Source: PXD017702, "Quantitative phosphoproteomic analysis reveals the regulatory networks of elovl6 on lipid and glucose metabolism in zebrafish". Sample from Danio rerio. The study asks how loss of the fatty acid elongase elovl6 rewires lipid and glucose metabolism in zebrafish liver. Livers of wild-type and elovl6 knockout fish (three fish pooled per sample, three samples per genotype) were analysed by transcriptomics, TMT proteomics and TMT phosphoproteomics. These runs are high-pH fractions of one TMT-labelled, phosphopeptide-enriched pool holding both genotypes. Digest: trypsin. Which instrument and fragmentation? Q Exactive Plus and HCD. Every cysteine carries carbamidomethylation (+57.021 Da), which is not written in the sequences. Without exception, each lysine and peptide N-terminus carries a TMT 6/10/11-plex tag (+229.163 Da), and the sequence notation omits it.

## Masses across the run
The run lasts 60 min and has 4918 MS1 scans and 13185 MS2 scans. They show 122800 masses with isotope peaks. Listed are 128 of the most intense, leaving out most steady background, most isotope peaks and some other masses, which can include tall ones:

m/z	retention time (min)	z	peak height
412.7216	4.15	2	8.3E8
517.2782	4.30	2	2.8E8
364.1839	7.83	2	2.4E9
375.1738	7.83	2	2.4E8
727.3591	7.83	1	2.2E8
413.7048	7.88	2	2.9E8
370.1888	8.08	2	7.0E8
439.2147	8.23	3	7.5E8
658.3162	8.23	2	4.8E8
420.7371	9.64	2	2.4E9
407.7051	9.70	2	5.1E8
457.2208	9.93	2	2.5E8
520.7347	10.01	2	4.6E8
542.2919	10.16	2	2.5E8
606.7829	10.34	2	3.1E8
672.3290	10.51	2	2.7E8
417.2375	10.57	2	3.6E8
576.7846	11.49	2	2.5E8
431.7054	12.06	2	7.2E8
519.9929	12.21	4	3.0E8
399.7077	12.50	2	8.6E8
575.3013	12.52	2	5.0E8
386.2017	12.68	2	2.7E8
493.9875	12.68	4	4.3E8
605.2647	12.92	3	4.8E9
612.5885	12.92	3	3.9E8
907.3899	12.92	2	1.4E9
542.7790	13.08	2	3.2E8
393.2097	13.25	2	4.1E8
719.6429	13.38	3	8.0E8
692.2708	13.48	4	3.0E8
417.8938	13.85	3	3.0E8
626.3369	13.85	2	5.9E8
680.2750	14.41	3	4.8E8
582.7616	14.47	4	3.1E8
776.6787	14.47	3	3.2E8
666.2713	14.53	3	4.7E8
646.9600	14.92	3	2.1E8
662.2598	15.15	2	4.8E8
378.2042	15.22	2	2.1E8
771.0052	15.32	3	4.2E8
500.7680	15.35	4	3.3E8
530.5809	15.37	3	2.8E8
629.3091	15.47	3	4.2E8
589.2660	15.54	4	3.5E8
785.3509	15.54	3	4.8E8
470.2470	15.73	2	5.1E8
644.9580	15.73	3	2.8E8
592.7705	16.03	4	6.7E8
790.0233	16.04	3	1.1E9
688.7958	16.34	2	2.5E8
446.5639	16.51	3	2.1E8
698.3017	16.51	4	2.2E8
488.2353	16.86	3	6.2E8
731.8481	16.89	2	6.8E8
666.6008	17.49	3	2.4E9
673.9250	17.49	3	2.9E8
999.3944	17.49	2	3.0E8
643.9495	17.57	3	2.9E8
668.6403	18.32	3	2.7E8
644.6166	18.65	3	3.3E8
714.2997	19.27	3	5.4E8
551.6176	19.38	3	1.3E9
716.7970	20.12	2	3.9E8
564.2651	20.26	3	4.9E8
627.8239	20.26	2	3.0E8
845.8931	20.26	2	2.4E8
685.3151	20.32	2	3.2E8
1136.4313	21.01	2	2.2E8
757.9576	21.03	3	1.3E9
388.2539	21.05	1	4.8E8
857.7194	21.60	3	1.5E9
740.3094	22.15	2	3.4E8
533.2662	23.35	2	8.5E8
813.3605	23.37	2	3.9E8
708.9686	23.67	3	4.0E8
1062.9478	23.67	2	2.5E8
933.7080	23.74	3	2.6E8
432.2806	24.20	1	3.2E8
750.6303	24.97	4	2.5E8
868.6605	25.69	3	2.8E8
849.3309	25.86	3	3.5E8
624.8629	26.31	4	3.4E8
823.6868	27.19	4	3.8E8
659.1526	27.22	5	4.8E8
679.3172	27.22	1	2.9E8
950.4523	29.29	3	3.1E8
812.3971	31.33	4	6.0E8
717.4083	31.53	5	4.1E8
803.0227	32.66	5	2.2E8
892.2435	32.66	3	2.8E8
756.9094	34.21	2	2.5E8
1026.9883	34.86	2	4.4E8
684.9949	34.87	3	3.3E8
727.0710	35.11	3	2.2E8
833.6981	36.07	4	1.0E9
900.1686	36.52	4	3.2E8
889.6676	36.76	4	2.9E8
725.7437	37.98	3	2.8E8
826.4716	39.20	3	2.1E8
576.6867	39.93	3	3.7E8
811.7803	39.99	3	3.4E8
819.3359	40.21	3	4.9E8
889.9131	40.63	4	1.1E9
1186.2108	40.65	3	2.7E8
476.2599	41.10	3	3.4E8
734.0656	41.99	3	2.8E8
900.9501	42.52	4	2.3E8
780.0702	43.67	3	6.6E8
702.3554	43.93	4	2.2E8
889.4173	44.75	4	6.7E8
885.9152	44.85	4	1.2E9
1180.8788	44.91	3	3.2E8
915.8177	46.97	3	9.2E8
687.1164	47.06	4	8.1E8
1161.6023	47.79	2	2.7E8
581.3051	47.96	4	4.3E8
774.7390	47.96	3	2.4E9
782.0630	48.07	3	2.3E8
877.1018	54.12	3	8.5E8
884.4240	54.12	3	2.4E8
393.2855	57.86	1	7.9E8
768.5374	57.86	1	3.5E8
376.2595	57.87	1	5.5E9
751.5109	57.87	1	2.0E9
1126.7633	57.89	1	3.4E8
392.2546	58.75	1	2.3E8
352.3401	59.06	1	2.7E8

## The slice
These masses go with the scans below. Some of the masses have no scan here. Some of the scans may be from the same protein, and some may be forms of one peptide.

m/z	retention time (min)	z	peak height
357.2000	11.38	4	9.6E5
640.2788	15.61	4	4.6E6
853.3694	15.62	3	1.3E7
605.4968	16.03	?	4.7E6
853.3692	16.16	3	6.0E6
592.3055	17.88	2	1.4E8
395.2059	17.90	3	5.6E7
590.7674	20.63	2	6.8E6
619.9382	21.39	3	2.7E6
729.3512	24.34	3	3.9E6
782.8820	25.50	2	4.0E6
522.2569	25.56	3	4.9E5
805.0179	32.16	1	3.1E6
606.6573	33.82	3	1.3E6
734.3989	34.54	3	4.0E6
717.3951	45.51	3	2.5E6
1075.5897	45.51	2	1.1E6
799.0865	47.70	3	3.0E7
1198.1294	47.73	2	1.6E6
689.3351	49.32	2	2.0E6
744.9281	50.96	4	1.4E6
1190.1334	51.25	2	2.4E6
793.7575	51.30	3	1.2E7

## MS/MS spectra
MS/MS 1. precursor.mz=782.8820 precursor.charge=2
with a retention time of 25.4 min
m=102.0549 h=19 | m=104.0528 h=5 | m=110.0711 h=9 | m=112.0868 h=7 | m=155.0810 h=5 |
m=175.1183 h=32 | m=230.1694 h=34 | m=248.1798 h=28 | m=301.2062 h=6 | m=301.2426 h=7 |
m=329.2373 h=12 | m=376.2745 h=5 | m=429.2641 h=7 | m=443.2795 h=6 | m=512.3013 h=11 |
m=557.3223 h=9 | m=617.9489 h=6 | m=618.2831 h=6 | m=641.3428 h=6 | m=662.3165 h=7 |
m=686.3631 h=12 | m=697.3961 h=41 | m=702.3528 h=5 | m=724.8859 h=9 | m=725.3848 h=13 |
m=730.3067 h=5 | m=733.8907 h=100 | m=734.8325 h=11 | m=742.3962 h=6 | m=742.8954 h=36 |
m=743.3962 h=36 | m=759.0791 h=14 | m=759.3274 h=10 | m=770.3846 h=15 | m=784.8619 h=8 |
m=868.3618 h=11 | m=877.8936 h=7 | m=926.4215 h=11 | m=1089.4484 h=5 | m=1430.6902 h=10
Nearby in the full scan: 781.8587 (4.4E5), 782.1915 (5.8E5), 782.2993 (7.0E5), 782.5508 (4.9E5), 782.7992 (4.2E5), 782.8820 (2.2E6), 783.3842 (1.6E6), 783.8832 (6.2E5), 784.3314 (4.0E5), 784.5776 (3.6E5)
Peaks accounted for:
175.1183: y1 +R
697.3961: y6
329.2373: b1 +V
443.2795: b2 +N
868.3618: b5 +S[Phospho]EE
512.3013: b3-H3PO4
641.3428: b4-H3PO4
770.3846: b5-H3PO4
301.2426: a1
733.8907: p-H3PO4(2+)
102.0549: imm E
112.0868: imm R-NH3
230.1694: intact tag
Plausible peptides: {"VNS[Phospho]EEPPTLNR": "99%"}

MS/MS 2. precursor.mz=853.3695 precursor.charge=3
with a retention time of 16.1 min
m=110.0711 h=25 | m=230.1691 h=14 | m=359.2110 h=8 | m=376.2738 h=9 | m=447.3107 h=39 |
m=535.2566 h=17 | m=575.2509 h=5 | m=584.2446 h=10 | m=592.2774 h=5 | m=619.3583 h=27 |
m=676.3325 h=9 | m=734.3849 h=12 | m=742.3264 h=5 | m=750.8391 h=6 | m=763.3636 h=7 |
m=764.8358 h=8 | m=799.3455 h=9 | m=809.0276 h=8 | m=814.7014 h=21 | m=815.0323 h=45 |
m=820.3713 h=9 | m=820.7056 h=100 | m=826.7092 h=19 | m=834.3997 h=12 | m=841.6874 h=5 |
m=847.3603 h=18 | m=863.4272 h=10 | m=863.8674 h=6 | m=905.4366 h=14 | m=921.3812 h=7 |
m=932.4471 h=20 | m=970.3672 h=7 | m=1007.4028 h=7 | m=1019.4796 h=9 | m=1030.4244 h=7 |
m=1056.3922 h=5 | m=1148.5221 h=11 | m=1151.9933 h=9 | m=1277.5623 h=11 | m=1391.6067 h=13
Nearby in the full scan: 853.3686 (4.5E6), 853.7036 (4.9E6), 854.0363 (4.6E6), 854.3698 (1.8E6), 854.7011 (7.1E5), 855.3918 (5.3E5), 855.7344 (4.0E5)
Peaks accounted for:
376.2738: y1 +K
447.3107: y2 +A
619.3583: y4 +GD
734.3849: y5 +N[Deamidated]
863.4272: y6 +E
1030.4244: y7 +S[Phospho]
584.2446: y8(2+) +H
359.2110: b1 +E
676.3325: b4 +TSE
763.3636: b5 +S
834.3997: b6 +A
905.4366: b7 +A
1019.4796: b8 +N
1148.5221: b9 +E
1277.5623: b10 +E
1391.6067: b11 +N
764.8358: b12(2+) +H
970.3672: b15(2+) +S[Phospho]EN[Deamidated]
1056.3922: b17(2+) +GD
932.4471: y7-H3PO4
535.2566: y8-H3PO4(2+)
592.2774: y9-H3PO4(2+)
799.3455: b13-H3PO4(2+)
863.8674: b14-H3PO4(2+)
921.3812: b15-H3PO4(2+)
1007.4028: b17-H3PO4(2+)
820.7056: p-H3PO4(3+)
847.3603: p-H2O(3+)
110.0711: imm H
230.1691: intact tag
Plausible peptides: {"ETSESAANEENHS[Phospho]EN[Deamidated]GDAK": "90%"}

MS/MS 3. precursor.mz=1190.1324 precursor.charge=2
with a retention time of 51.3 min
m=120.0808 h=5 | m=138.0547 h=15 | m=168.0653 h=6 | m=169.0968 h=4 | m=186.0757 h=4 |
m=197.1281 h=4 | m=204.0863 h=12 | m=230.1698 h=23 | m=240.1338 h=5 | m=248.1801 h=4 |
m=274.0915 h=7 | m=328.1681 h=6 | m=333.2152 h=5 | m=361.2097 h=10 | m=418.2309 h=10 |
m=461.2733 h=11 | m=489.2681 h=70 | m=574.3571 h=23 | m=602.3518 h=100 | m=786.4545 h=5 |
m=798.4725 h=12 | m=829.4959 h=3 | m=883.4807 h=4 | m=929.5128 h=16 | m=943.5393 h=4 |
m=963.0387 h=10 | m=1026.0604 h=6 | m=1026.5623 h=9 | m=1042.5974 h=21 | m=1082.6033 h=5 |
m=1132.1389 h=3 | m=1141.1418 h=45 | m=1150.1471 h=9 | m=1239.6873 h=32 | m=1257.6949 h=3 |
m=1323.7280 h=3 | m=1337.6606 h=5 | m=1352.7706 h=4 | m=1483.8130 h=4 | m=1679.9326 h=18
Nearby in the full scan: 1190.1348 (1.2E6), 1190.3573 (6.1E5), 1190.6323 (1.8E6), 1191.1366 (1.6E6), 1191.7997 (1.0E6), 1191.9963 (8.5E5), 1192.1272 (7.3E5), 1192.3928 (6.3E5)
Peaks accounted for:
1337.6606: y10
361.2097: b1 +M
418.2309: b2 +G
489.2681: b3 +A
602.3518: b4 +I
798.4725: b6 +PV
929.5128: b7 +M
1042.5974: b8 +I
963.0387: b14(2+)
829.4959: y6-H3PO4
943.5393: y7-H3PO4
1239.6873: y10-H3PO4
1352.7706: y11-H3PO4
1483.8130: y12-H3PO4
1679.9326: y14-H3PO4
1026.0604: b16-H3PO4(2+)
1082.6033: b17-H3PO4(2+)
333.2152: a1
461.2733: a3
574.3571: a4
1141.1418: p-H3PO4(2+)
169.0968: int. PA
197.1281: int. PV
328.1681: int. PVM
883.4807: int. PAQNKD
230.1698: intact tag
1026.5623: b16-H3PO4(2+) 13C
Plausible peptides: {"MGAIPVMIPAQNKDGS[Phospho]IV": "99%"}

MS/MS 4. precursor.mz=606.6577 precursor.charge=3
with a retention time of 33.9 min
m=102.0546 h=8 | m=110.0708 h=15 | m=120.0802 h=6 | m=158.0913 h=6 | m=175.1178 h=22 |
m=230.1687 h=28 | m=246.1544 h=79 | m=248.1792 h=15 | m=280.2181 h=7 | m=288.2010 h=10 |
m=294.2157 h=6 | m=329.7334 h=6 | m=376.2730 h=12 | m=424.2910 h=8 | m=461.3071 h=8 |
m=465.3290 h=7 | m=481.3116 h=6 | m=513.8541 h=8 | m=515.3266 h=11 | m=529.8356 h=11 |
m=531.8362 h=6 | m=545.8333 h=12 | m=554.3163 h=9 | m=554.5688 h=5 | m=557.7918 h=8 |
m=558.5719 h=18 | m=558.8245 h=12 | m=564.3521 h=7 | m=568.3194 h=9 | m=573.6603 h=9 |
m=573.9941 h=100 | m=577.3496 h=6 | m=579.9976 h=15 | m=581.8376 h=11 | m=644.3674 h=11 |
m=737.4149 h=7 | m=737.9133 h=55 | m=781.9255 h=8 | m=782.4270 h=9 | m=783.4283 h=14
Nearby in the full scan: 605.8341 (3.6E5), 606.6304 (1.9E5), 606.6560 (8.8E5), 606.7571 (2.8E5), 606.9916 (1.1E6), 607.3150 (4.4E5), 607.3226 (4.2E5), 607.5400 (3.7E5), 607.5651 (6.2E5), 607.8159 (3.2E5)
Peaks accounted for:
175.1178: y1 +R
246.1544: y2 +A
294.2157: b1(2+) +K
424.2910: b3(2+) +IF
481.3116: b4(2+) +N
545.8333: b5(2+) +E
158.0913: y1-NH3
737.9133: b9-H3PO4(2+)
573.9941: p-H3PO4(3+)
102.0546: imm E
120.0802: imm F
230.1687: intact tag
Plausible peptides: {"KIFNELS[Phospho]SDAR": "55%", "KIFNELSS[Phospho]DAR": "45%"}
The fragments leave the site open.

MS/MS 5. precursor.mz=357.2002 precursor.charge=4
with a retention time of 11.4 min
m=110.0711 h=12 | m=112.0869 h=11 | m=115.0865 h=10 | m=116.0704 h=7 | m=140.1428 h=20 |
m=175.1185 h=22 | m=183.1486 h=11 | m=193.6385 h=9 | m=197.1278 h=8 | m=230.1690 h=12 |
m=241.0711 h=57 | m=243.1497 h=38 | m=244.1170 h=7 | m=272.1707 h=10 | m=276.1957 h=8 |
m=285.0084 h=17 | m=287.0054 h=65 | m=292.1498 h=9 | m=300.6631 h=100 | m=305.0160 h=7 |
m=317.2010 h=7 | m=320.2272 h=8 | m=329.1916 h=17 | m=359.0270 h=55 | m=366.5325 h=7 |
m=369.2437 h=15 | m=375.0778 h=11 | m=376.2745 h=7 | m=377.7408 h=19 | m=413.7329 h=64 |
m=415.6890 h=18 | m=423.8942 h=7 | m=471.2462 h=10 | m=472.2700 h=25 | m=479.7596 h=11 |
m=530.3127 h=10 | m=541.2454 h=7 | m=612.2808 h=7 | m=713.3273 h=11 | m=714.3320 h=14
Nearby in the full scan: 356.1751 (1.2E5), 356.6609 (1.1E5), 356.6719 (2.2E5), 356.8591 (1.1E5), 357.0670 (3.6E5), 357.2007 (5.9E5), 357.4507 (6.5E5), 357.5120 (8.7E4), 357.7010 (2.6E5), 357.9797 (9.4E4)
Peaks accounted for:
175.1185: y1 +R
272.1707: y2 +P
329.1916: y3 +G
243.1497: y4(2+) +R
300.6631: y5(2+) +D
415.6890: y7(2+) +DD
193.6385: b1(2+) +R
413.7329: b5(2+)
471.2462: b6(2+) +D
366.5325: b7(3+) +R
292.1498: y5-NH3(2+)
112.0869: imm R-NH3
230.1690: intact tag
Plausible peptides: {"RPIDDDRGPR": "99%"}

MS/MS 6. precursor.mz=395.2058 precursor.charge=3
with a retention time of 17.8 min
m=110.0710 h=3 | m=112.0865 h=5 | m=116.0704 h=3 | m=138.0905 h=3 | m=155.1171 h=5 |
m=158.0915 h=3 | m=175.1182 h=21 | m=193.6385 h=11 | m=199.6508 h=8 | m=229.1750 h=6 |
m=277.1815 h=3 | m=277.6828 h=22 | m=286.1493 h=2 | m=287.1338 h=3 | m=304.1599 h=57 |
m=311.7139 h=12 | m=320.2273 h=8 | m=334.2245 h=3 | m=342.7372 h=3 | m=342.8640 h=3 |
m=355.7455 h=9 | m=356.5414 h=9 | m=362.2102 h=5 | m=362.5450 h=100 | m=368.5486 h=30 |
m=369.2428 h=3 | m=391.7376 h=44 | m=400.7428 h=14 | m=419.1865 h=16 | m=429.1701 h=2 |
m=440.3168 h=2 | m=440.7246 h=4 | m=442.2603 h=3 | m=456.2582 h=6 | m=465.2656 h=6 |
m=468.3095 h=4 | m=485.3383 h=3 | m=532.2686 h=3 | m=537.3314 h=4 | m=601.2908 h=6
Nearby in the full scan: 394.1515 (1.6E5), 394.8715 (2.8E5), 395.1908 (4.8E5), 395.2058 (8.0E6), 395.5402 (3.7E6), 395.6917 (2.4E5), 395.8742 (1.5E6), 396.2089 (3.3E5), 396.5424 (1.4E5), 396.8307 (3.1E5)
Peaks accounted for:
175.1182: y1 +R
304.1599: y2 +E
419.1865: y3 +D
532.2686: y4 +I
193.6385: b1(2+) +R
485.3383: b2 +V
440.7246: b5(2+) +S[Phospho]ID
158.0915: y1-NH3
286.1493: y2-H2O
287.1338: y2-NH3
601.2908: y5-H3PO4
468.3095: b2-NH3
277.6828: b3-H3PO4(2+)
334.2245: b4-H3PO4(2+)
391.7376: b5-H3PO4(2+)
456.2582: b6-H3PO4(2+)
362.5450: p-H3PO4(3+)
112.0865: imm R-NH3
Plausible peptides: {"RVS[Phospho]IDER": "99%"}

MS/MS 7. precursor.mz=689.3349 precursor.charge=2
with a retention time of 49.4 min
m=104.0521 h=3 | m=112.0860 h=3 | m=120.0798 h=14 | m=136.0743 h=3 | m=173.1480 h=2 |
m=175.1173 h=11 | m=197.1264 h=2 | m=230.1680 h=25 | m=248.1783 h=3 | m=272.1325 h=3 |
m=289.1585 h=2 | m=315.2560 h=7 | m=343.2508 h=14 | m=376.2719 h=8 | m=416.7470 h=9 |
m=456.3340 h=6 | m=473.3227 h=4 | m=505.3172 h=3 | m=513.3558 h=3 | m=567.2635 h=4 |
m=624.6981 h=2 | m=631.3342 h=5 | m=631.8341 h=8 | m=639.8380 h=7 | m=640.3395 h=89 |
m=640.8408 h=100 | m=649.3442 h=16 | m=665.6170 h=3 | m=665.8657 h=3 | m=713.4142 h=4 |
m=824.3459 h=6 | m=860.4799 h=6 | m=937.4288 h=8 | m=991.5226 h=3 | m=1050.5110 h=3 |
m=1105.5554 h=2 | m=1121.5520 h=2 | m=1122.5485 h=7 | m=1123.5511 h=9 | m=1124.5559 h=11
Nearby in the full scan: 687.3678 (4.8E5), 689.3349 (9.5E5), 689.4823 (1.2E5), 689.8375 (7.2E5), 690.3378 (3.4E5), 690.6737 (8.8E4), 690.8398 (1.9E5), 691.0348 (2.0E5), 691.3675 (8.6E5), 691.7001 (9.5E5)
Peaks accounted for:
175.1173: y1 +R
289.1585: y2 +N
567.2635: y4 +FM
343.2508: b1 +L
456.3340: b2 +L
513.3558: b3 +G
272.1325: y2-NH3
824.3459: y7-H3PO4
937.4288: y8-H3PO4
713.4142: b5-H3PO4
860.4799: b6-H3PO4
991.5226: b7-H3PO4
1105.5554: b8-H3PO4
315.2560: a1
640.3395: p-H3PO4(2+)
104.0521: imm M
112.0860: imm R-NH3
120.0798: imm F
230.1680: intact tag
640.8408: p-H3PO4(2+) 13C
Plausible peptides: {"LLGMS[Phospho]FMNR": "99%"}

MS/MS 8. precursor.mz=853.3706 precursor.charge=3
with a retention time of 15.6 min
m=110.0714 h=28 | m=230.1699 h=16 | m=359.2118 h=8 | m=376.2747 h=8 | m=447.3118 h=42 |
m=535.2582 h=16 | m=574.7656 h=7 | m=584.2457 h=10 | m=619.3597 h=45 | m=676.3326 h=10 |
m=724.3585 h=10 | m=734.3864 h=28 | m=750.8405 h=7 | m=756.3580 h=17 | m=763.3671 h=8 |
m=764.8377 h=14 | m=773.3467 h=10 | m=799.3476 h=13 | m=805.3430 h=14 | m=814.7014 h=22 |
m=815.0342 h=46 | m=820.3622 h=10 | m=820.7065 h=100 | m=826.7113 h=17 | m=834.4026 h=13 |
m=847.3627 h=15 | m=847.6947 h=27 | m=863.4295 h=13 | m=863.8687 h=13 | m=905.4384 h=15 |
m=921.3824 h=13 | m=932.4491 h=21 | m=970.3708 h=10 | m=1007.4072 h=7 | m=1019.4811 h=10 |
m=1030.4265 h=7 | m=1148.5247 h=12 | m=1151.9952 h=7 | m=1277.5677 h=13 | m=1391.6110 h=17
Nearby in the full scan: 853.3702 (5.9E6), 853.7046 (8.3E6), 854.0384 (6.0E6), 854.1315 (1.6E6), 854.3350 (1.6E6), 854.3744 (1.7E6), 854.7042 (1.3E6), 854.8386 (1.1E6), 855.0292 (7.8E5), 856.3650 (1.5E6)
The same precursor as scan 2. Recurring here: scan 2's b15(2+), y1, y2, y4, y5, y6, y7 and y8(2+).
Peaks accounted for:
376.2747: y1 +K
447.3118: y2 +A
619.3597: y4 +GD
734.3864: y5 +N[Deamidated]
863.4295: y6 +E
1030.4265: y7 +S[Phospho]
584.2457: y8(2+) +H
359.2118: b1 +E
676.3326: b4 +TSE
763.3671: b5 +S
834.4026: b6 +A
905.4384: b7 +A
1019.4811: b8 +N
1148.5247: b9 +E
1277.5677: b10 +E
1391.6110: b11 +N
764.8377: b12(2+) +H
970.3708: b15(2+) +S[Phospho]EN[Deamidated]
932.4491: y7-H3PO4
535.2582: y8-H3PO4(2+)
799.3476: b13-H3PO4(2+)
863.8687: b14-H3PO4(2+)
921.3824: b15-H3PO4(2+)
1007.4072: b17-H3PO4(2+)
820.7065: p-H3PO4(3+)
847.3627: p-H2O(3+)
847.6947: p-NH3(3+)
110.0714: imm H
230.1699: intact tag
Plausible peptides: {"ETSESAANEENHS[Phospho]EN[Deamidated]GDAK": "90%"}

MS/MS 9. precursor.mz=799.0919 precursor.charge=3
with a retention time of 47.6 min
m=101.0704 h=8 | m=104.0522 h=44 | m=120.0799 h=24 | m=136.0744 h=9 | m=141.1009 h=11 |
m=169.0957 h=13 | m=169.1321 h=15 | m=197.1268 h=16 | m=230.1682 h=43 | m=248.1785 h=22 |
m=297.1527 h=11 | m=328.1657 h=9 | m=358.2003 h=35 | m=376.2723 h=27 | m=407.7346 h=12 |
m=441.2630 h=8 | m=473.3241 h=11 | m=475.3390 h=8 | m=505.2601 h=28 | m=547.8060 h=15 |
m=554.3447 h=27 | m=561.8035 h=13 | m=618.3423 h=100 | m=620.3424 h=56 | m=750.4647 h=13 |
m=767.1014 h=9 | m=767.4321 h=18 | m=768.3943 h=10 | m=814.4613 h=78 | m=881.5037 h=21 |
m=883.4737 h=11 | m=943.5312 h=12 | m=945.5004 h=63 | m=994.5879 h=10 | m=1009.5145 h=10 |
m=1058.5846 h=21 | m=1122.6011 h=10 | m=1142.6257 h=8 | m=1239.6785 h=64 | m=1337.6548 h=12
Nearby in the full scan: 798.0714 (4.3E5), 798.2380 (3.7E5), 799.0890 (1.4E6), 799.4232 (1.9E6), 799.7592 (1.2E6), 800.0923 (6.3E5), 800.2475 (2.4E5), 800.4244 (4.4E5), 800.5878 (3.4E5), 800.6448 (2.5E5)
Against scan 3, the neutral mass is about 16.00 Da heavier. Shared peaks include that scan's y10. Moved by the same mass: scan 3's b3 to 505.2601, b4 to 618.3423, b6 to 814.4613, b7 to 945.5004, b8 to 1058.5846.
Peaks accounted for:
1337.6548: y10
505.2601: b3 +M[Oxidation]GA
618.3423: b4 +I
814.4613: b6 +PV
945.5004: b7 +M
1058.5846: b8 +I
943.5312: y7-H3PO4
1142.6257: y9-H3PO4
1239.6785: y10-H3PO4
620.3424: y10-H3PO4(2+)
441.2630: b3-CH4SO
554.3447: b4-CH4SO
750.4647: b6-CH4SO
881.5037: b7-CH4SO
994.5879: b8-CH4SO
141.1009: int. PA-CO
169.0957: int. PA
169.1321: int. PV-CO
197.1268: int. PV
297.1527: int. PAQ
328.1657: int. PVM
883.4737: int. PAQNKD
101.0704: imm Q
104.0522: imm M
230.1682: intact tag
Plausible peptides: {"M[Oxidation]GAIPVMIPAQNKDGS[Phospho]IV": "90%"}

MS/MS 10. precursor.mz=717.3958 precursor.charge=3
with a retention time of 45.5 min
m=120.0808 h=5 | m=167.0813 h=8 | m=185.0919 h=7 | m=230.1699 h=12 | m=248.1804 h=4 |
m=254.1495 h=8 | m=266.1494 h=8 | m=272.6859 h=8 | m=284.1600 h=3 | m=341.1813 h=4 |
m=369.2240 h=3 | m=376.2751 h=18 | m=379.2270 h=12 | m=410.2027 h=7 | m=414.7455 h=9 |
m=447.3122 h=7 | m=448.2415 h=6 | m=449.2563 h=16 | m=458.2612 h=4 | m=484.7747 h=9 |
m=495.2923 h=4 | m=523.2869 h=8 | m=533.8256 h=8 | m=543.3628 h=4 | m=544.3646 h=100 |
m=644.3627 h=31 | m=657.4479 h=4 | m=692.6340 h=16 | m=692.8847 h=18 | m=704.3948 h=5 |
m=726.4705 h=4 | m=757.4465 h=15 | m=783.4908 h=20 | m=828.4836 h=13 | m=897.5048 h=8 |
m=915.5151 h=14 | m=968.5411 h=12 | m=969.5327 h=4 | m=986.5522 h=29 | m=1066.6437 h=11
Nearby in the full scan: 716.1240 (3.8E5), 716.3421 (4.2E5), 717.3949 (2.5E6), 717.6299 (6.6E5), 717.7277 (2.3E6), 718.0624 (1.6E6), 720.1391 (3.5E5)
Peaks accounted for:
376.2751: y1 +K
447.3122: y2 +A
544.3646: y3 +P
272.6859: y3(2+)
657.4479: y4 +I
448.2415: b2 +MS
644.3627: b4 +PV
757.4465: b5 +L
828.4836: b6 +A
915.5151: b7 +S
986.5522: b8 +A
726.4705: y5-H3PO4
783.4908: y6-H3PO4
1066.6437: y9-H3PO4
533.8256: y9-H3PO4(2+)
897.5048: b7-H2O
968.5411: b8-H2O
167.0813: int. SP-H2O
185.0919: int. SP
266.1494: int. SPV-H2O
284.1600: int. SPV
341.1813: int. PSVG
230.1699: intact tag
Plausible peptides: {"MSPVLASAPSVGS[Phospho]IPAK": "90%", "MSPVLASAPS[Phospho]VGSIPAK": "5%"}
The fragments leave the site open.

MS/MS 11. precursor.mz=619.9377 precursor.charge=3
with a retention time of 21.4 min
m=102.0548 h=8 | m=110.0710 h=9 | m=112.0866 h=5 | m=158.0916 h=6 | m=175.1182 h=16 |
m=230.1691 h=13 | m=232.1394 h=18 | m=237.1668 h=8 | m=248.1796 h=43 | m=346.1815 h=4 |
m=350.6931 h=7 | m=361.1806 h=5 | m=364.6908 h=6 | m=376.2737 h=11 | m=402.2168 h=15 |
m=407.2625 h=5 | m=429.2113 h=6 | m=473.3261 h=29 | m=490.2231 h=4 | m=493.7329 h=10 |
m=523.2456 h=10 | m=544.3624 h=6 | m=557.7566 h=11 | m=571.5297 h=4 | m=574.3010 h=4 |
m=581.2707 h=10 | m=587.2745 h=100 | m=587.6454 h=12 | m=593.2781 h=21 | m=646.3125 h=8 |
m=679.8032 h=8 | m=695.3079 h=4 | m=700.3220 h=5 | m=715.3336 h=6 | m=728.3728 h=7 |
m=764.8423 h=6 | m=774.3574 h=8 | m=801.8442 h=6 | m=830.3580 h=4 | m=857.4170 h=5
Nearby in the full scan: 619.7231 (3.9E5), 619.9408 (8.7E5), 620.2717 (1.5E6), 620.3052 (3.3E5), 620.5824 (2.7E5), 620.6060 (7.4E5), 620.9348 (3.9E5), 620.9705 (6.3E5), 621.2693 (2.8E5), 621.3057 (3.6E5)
Peaks accounted for:
175.1182: y1 +R
232.1394: y2 +G
361.1806: y3 +E
490.2231: y4 +E
646.3125: y6 +GV
402.2168: b2 +GD
774.3574: b5 +WAD
523.2456: b7(2+) +RD
158.0916: y1-NH3
715.3336: y7-H3PO4
830.3580: y8-H3PO4
493.7329: y9-H3PO4(2+)
679.8032: y12-H3PO4(2+)
557.7566: b8-H3PO4(2+)
700.3220: b11-H3PO4(2+)
764.8423: b12-H3PO4(2+)
587.2745: p-H3PO4(3+)
102.0548: imm E
112.0866: imm R-NH3
230.1691: intact tag
Plausible peptides: {"GDWADRDS[Phospho]GVEEGR": "99%"}

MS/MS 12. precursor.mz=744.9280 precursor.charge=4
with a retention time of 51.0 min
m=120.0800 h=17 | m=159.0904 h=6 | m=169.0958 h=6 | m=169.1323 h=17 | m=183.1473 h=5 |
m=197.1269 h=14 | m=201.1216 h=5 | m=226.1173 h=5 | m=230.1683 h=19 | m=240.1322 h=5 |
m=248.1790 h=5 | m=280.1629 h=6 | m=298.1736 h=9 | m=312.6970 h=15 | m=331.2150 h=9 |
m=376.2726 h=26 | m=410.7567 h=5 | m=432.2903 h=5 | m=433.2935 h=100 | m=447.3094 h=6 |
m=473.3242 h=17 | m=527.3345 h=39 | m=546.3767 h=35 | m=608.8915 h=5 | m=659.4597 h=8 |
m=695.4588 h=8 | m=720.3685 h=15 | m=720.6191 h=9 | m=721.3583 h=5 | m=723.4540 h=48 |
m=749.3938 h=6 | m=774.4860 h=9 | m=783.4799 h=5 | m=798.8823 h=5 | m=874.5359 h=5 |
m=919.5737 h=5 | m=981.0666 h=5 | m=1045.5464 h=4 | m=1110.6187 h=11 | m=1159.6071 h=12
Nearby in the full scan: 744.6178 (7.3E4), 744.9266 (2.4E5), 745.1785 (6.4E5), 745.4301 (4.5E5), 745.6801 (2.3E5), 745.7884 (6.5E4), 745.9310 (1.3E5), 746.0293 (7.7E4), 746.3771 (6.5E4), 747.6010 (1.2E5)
Peaks accounted for:
376.2726: y1 +K
433.2935: y2 +G
546.3767: y3 +L
659.4597: y4 +L
774.4860: y5 +D
331.2150: b1 +T
527.3345: b3 +PV
723.4540: b5 +PV
919.5737: b7 +PV
783.4799: b11(2+)
1045.5464: b15(2+)
1159.6071: b17(2+) +LD
874.5359: b13-H3PO4(2+)
1110.6187: b17-H3PO4(2+)
695.4588: a5
169.1323: int. PV-CO
197.1269: int. PV
201.1216: int. VT
280.1629: int. PVT-H2O
298.1736: int. PVT
230.1683: intact tag
Plausible peptides: {"TPVPVPVTSTKS[Phospho]LDELDLLGK": "75%", "TPVPVPVTS[Phospho]TKSLDELDLLGK": "15%", "TPVPVPVTST[Phospho]KSLDELDLLGK": "5%", "TPVPVPVT[Phospho]STKSLDELDLLGK": "5%"}
The fragments leave the site open.

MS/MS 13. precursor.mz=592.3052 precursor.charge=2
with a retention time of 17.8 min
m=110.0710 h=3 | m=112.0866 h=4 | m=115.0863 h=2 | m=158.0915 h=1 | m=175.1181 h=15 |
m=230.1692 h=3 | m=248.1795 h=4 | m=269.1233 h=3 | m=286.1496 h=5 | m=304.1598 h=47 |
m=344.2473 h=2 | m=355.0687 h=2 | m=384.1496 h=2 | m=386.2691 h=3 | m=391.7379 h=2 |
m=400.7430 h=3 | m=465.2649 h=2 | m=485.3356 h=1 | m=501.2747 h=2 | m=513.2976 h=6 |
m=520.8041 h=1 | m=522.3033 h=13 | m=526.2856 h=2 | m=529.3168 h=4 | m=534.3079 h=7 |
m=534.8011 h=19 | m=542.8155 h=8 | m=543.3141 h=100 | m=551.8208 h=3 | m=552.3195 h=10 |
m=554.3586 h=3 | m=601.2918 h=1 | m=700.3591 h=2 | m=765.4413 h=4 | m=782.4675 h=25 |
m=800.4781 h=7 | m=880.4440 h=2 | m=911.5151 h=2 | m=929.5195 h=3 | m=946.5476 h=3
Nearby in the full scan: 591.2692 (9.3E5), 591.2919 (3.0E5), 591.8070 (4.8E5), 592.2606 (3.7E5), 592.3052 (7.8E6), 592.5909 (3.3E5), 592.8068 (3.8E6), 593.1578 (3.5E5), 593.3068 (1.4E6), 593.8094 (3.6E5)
The same neutral mass as scan 6, in a different charge state and at about the same time. The peaks in common include that scan's b2, y1 and y2.
Peaks accounted for:
175.1181: y1 +R
304.1598: y2 +E
386.2691: b1 +R
485.3356: b2 +V
880.4440: b5 +S[Phospho]ID
158.0915: y1-NH3
286.1496: y2-H2O
601.2918: y5-H3PO4
700.3591: y6-H3PO4
554.3586: b3-H3PO4
782.4675: b5-H3PO4
391.7379: b5-H3PO4(2+)
911.5151: b6-H3PO4
543.3141: p-H3PO4(2+)
112.0866: imm R-NH3
230.1692: intact tag
Plausible peptides: {"RVS[Phospho]IDER": "99%"}

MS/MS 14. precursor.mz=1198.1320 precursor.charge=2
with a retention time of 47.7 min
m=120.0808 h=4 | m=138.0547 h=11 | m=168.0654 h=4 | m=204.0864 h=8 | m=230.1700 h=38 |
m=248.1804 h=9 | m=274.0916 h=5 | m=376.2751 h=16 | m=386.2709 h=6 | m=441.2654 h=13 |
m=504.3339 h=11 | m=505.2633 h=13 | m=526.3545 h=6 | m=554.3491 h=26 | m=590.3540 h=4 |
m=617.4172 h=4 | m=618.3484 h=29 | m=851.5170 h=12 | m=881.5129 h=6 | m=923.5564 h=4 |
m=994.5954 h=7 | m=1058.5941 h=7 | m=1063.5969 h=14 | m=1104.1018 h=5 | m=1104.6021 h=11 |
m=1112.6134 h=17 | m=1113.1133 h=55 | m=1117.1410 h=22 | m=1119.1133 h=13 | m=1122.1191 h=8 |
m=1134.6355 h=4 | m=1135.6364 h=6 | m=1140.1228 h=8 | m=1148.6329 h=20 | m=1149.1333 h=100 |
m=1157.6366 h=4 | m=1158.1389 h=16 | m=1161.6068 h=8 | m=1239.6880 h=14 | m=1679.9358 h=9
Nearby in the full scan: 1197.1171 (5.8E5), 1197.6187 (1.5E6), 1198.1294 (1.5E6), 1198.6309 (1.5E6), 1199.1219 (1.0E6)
Same neutral mass as scan 9, at another charge and at about the same time. Shared peaks include that scan's b3, b4 and b8.
Peaks accounted for:
505.2633: b3 +M[Oxidation]GA
618.3484: b4 +I
1058.5941: b8
1239.6880: y10-H3PO4
1679.9358: y14-H3PO4
441.2654: b3-CH4SO
554.3491: b4-CH4SO
881.5129: b7-CH4SO
994.5954: b8-CH4SO
590.3540: a4
1149.1333: p-H3PO4(2+)
230.1700: intact tag
Plausible peptides: {"M[Oxidation]GAIPVMIPAQNKDGS[Phospho]IV": "60%"}

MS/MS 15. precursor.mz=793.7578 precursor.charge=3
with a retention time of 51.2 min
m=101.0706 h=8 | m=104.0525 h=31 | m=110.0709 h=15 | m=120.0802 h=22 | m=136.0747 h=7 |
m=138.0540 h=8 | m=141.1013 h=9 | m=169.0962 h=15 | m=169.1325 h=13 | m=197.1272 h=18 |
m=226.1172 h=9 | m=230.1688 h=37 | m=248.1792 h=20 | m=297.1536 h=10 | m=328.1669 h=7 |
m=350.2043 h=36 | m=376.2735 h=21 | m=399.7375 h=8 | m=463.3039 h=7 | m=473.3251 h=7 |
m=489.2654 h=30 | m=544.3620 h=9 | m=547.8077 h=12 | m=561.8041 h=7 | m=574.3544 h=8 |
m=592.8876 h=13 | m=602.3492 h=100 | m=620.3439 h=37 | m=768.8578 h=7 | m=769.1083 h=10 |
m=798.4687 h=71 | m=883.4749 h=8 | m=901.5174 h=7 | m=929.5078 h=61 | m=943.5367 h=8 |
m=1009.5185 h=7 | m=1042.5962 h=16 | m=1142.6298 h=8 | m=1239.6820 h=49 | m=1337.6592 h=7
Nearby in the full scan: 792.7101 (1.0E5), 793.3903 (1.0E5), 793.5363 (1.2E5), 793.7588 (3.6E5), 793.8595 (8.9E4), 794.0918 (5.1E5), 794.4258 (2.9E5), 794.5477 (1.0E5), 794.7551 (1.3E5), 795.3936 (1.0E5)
The same neutral mass as scan 3, in a different charge state and at about the same time. Recurring here: that scan's b3, b4, b6, b7, b8 and y10.
Peaks accounted for:
1337.6592: y10
489.2654: b3 +MGA
602.3492: b4 +I
798.4687: b6 +PV
929.5078: b7 +M
1042.5962: b8 +I
943.5367: y7-H3PO4
1142.6298: y9-H3PO4
1239.6820: y10-H3PO4
620.3439: y10-H3PO4(2+)
574.3544: a4
901.5174: a7
141.1013: int. PA-CO
169.0962: int. PA
169.1325: int. PV-CO
197.1272: int. PV
297.1536: int. PAQ
328.1669: int. PVM
883.4749: int. PAQNKD
101.0706: imm Q
104.0525: imm M
230.1688: intact tag
Plausible peptides: {"MGAIPVMIPAQNKDGS[Phospho]IV": "90%"}

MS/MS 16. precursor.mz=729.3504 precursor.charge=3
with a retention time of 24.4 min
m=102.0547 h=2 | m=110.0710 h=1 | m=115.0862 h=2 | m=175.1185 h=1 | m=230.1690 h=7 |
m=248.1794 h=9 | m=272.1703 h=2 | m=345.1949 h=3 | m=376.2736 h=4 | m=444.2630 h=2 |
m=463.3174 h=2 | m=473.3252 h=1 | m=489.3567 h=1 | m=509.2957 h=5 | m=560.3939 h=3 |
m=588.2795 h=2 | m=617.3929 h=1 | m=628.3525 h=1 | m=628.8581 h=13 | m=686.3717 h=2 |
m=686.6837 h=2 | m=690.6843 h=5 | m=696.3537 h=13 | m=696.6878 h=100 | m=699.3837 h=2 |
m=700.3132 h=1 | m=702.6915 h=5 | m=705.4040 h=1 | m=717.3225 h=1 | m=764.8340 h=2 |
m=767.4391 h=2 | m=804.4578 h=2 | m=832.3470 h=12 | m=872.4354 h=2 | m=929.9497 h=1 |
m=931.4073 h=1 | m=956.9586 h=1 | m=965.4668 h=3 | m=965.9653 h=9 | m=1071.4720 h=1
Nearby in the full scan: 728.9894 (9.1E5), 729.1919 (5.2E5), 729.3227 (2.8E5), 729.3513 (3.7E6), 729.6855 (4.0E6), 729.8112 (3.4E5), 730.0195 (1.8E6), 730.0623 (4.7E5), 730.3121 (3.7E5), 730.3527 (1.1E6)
Peaks accounted for:
376.2736: y1 +K
489.3567: y2 +L
560.3939: y3 +A
804.4578: y5 +DE
509.2957: y7(2+) +GR
345.1949: b1 +D
588.2795: b4 +GGE
717.3225: b5 +E
832.3470: b6 +D
931.4073: b7 +V
628.8581: y10-H3PO4(2+)
686.3717: y11-H3PO4(2+)
872.4354: y15-H3PO4(2+)
1071.4720: b9-H3PO4
700.3132: b12-H3PO4(2+)
764.8340: b13-H3PO4(2+)
696.6878: p-H3PO4(3+)
102.0547: imm E
230.1690: intact tag
Plausible peptides: {"DGGEEDVAS[Phospho]GRDEALK": "99%"}

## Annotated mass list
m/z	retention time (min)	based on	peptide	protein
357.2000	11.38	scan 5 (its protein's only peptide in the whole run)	RPIDDDRGPR	eif3a (rests on one peptide)
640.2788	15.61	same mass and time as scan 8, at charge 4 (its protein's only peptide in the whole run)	ETSESAANEENHS[Phospho]EN[Deamidated]GDAK	hmgn6 (rests on one peptide)
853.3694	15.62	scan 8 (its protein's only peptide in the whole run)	ETSESAANEENHS[Phospho]EN[Deamidated]GDAK	hmgn6 (rests on one peptide)
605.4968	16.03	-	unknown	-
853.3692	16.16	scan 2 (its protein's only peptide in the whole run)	ETSESAANEENHS[Phospho]EN[Deamidated]GDAK	hmgn6 (rests on one peptide)
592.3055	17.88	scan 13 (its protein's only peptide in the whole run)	RVS[Phospho]IDER	epb41b (rests on one peptide)
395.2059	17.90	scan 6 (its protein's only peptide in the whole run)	RVS[Phospho]IDER	epb41b (rests on one peptide)
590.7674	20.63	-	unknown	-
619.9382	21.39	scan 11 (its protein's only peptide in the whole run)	GDWADRDS[Phospho]GVEEGR	cdc42ep3 (rests on one peptide)
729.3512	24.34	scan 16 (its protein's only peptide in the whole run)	DGGEEDVAS[Phospho]GRDEALK	bop1 (rests on one peptide)
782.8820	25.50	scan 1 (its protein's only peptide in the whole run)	VNS[Phospho]EEPPTLNR	mavs (rests on one peptide)
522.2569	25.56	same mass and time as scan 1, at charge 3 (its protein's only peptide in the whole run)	VNS[Phospho]EEPPTLNR	mavs (rests on one peptide)
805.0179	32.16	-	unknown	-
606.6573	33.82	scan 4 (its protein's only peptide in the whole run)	KIFNELS[Phospho]SDAR (site uncertain)	crema (rests on one peptide)
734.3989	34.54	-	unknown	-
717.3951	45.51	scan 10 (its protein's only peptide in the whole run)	MSPVLASAPSVGS[Phospho]IPAK (site uncertain)	si:ch73-61d6.3 (rests on one peptide)
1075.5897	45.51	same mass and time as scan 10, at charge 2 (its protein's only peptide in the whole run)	MSPVLASAPSVGS[Phospho]IPAK (site uncertain)	si:ch73-61d6.3 (rests on one peptide)
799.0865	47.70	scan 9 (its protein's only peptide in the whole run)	M[Oxidation]GAIPVMIPAQNKDGS[Phospho]IV	cxadr (rests on one peptide)
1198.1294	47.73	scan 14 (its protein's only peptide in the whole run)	M[Oxidation]GAIPVMIPAQNKDGS[Phospho]IV (uncertain)	cxadr, if the peptide is right (rests on one peptide)
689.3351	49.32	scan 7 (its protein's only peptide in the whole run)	LLGMS[Phospho]FMNR	lnpep (rests on one peptide)
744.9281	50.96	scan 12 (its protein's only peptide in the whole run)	TPVPVPVTSTKS[Phospho]LDELDLLGK (site uncertain)	gga1 (rests on one peptide)
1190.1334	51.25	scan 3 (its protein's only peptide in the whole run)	MGAIPVMIPAQNKDGS[Phospho]IV	cxadr (rests on one peptide)
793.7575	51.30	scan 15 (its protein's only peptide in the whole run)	MGAIPVMIPAQNKDGS[Phospho]IV	cxadr (rests on one peptide)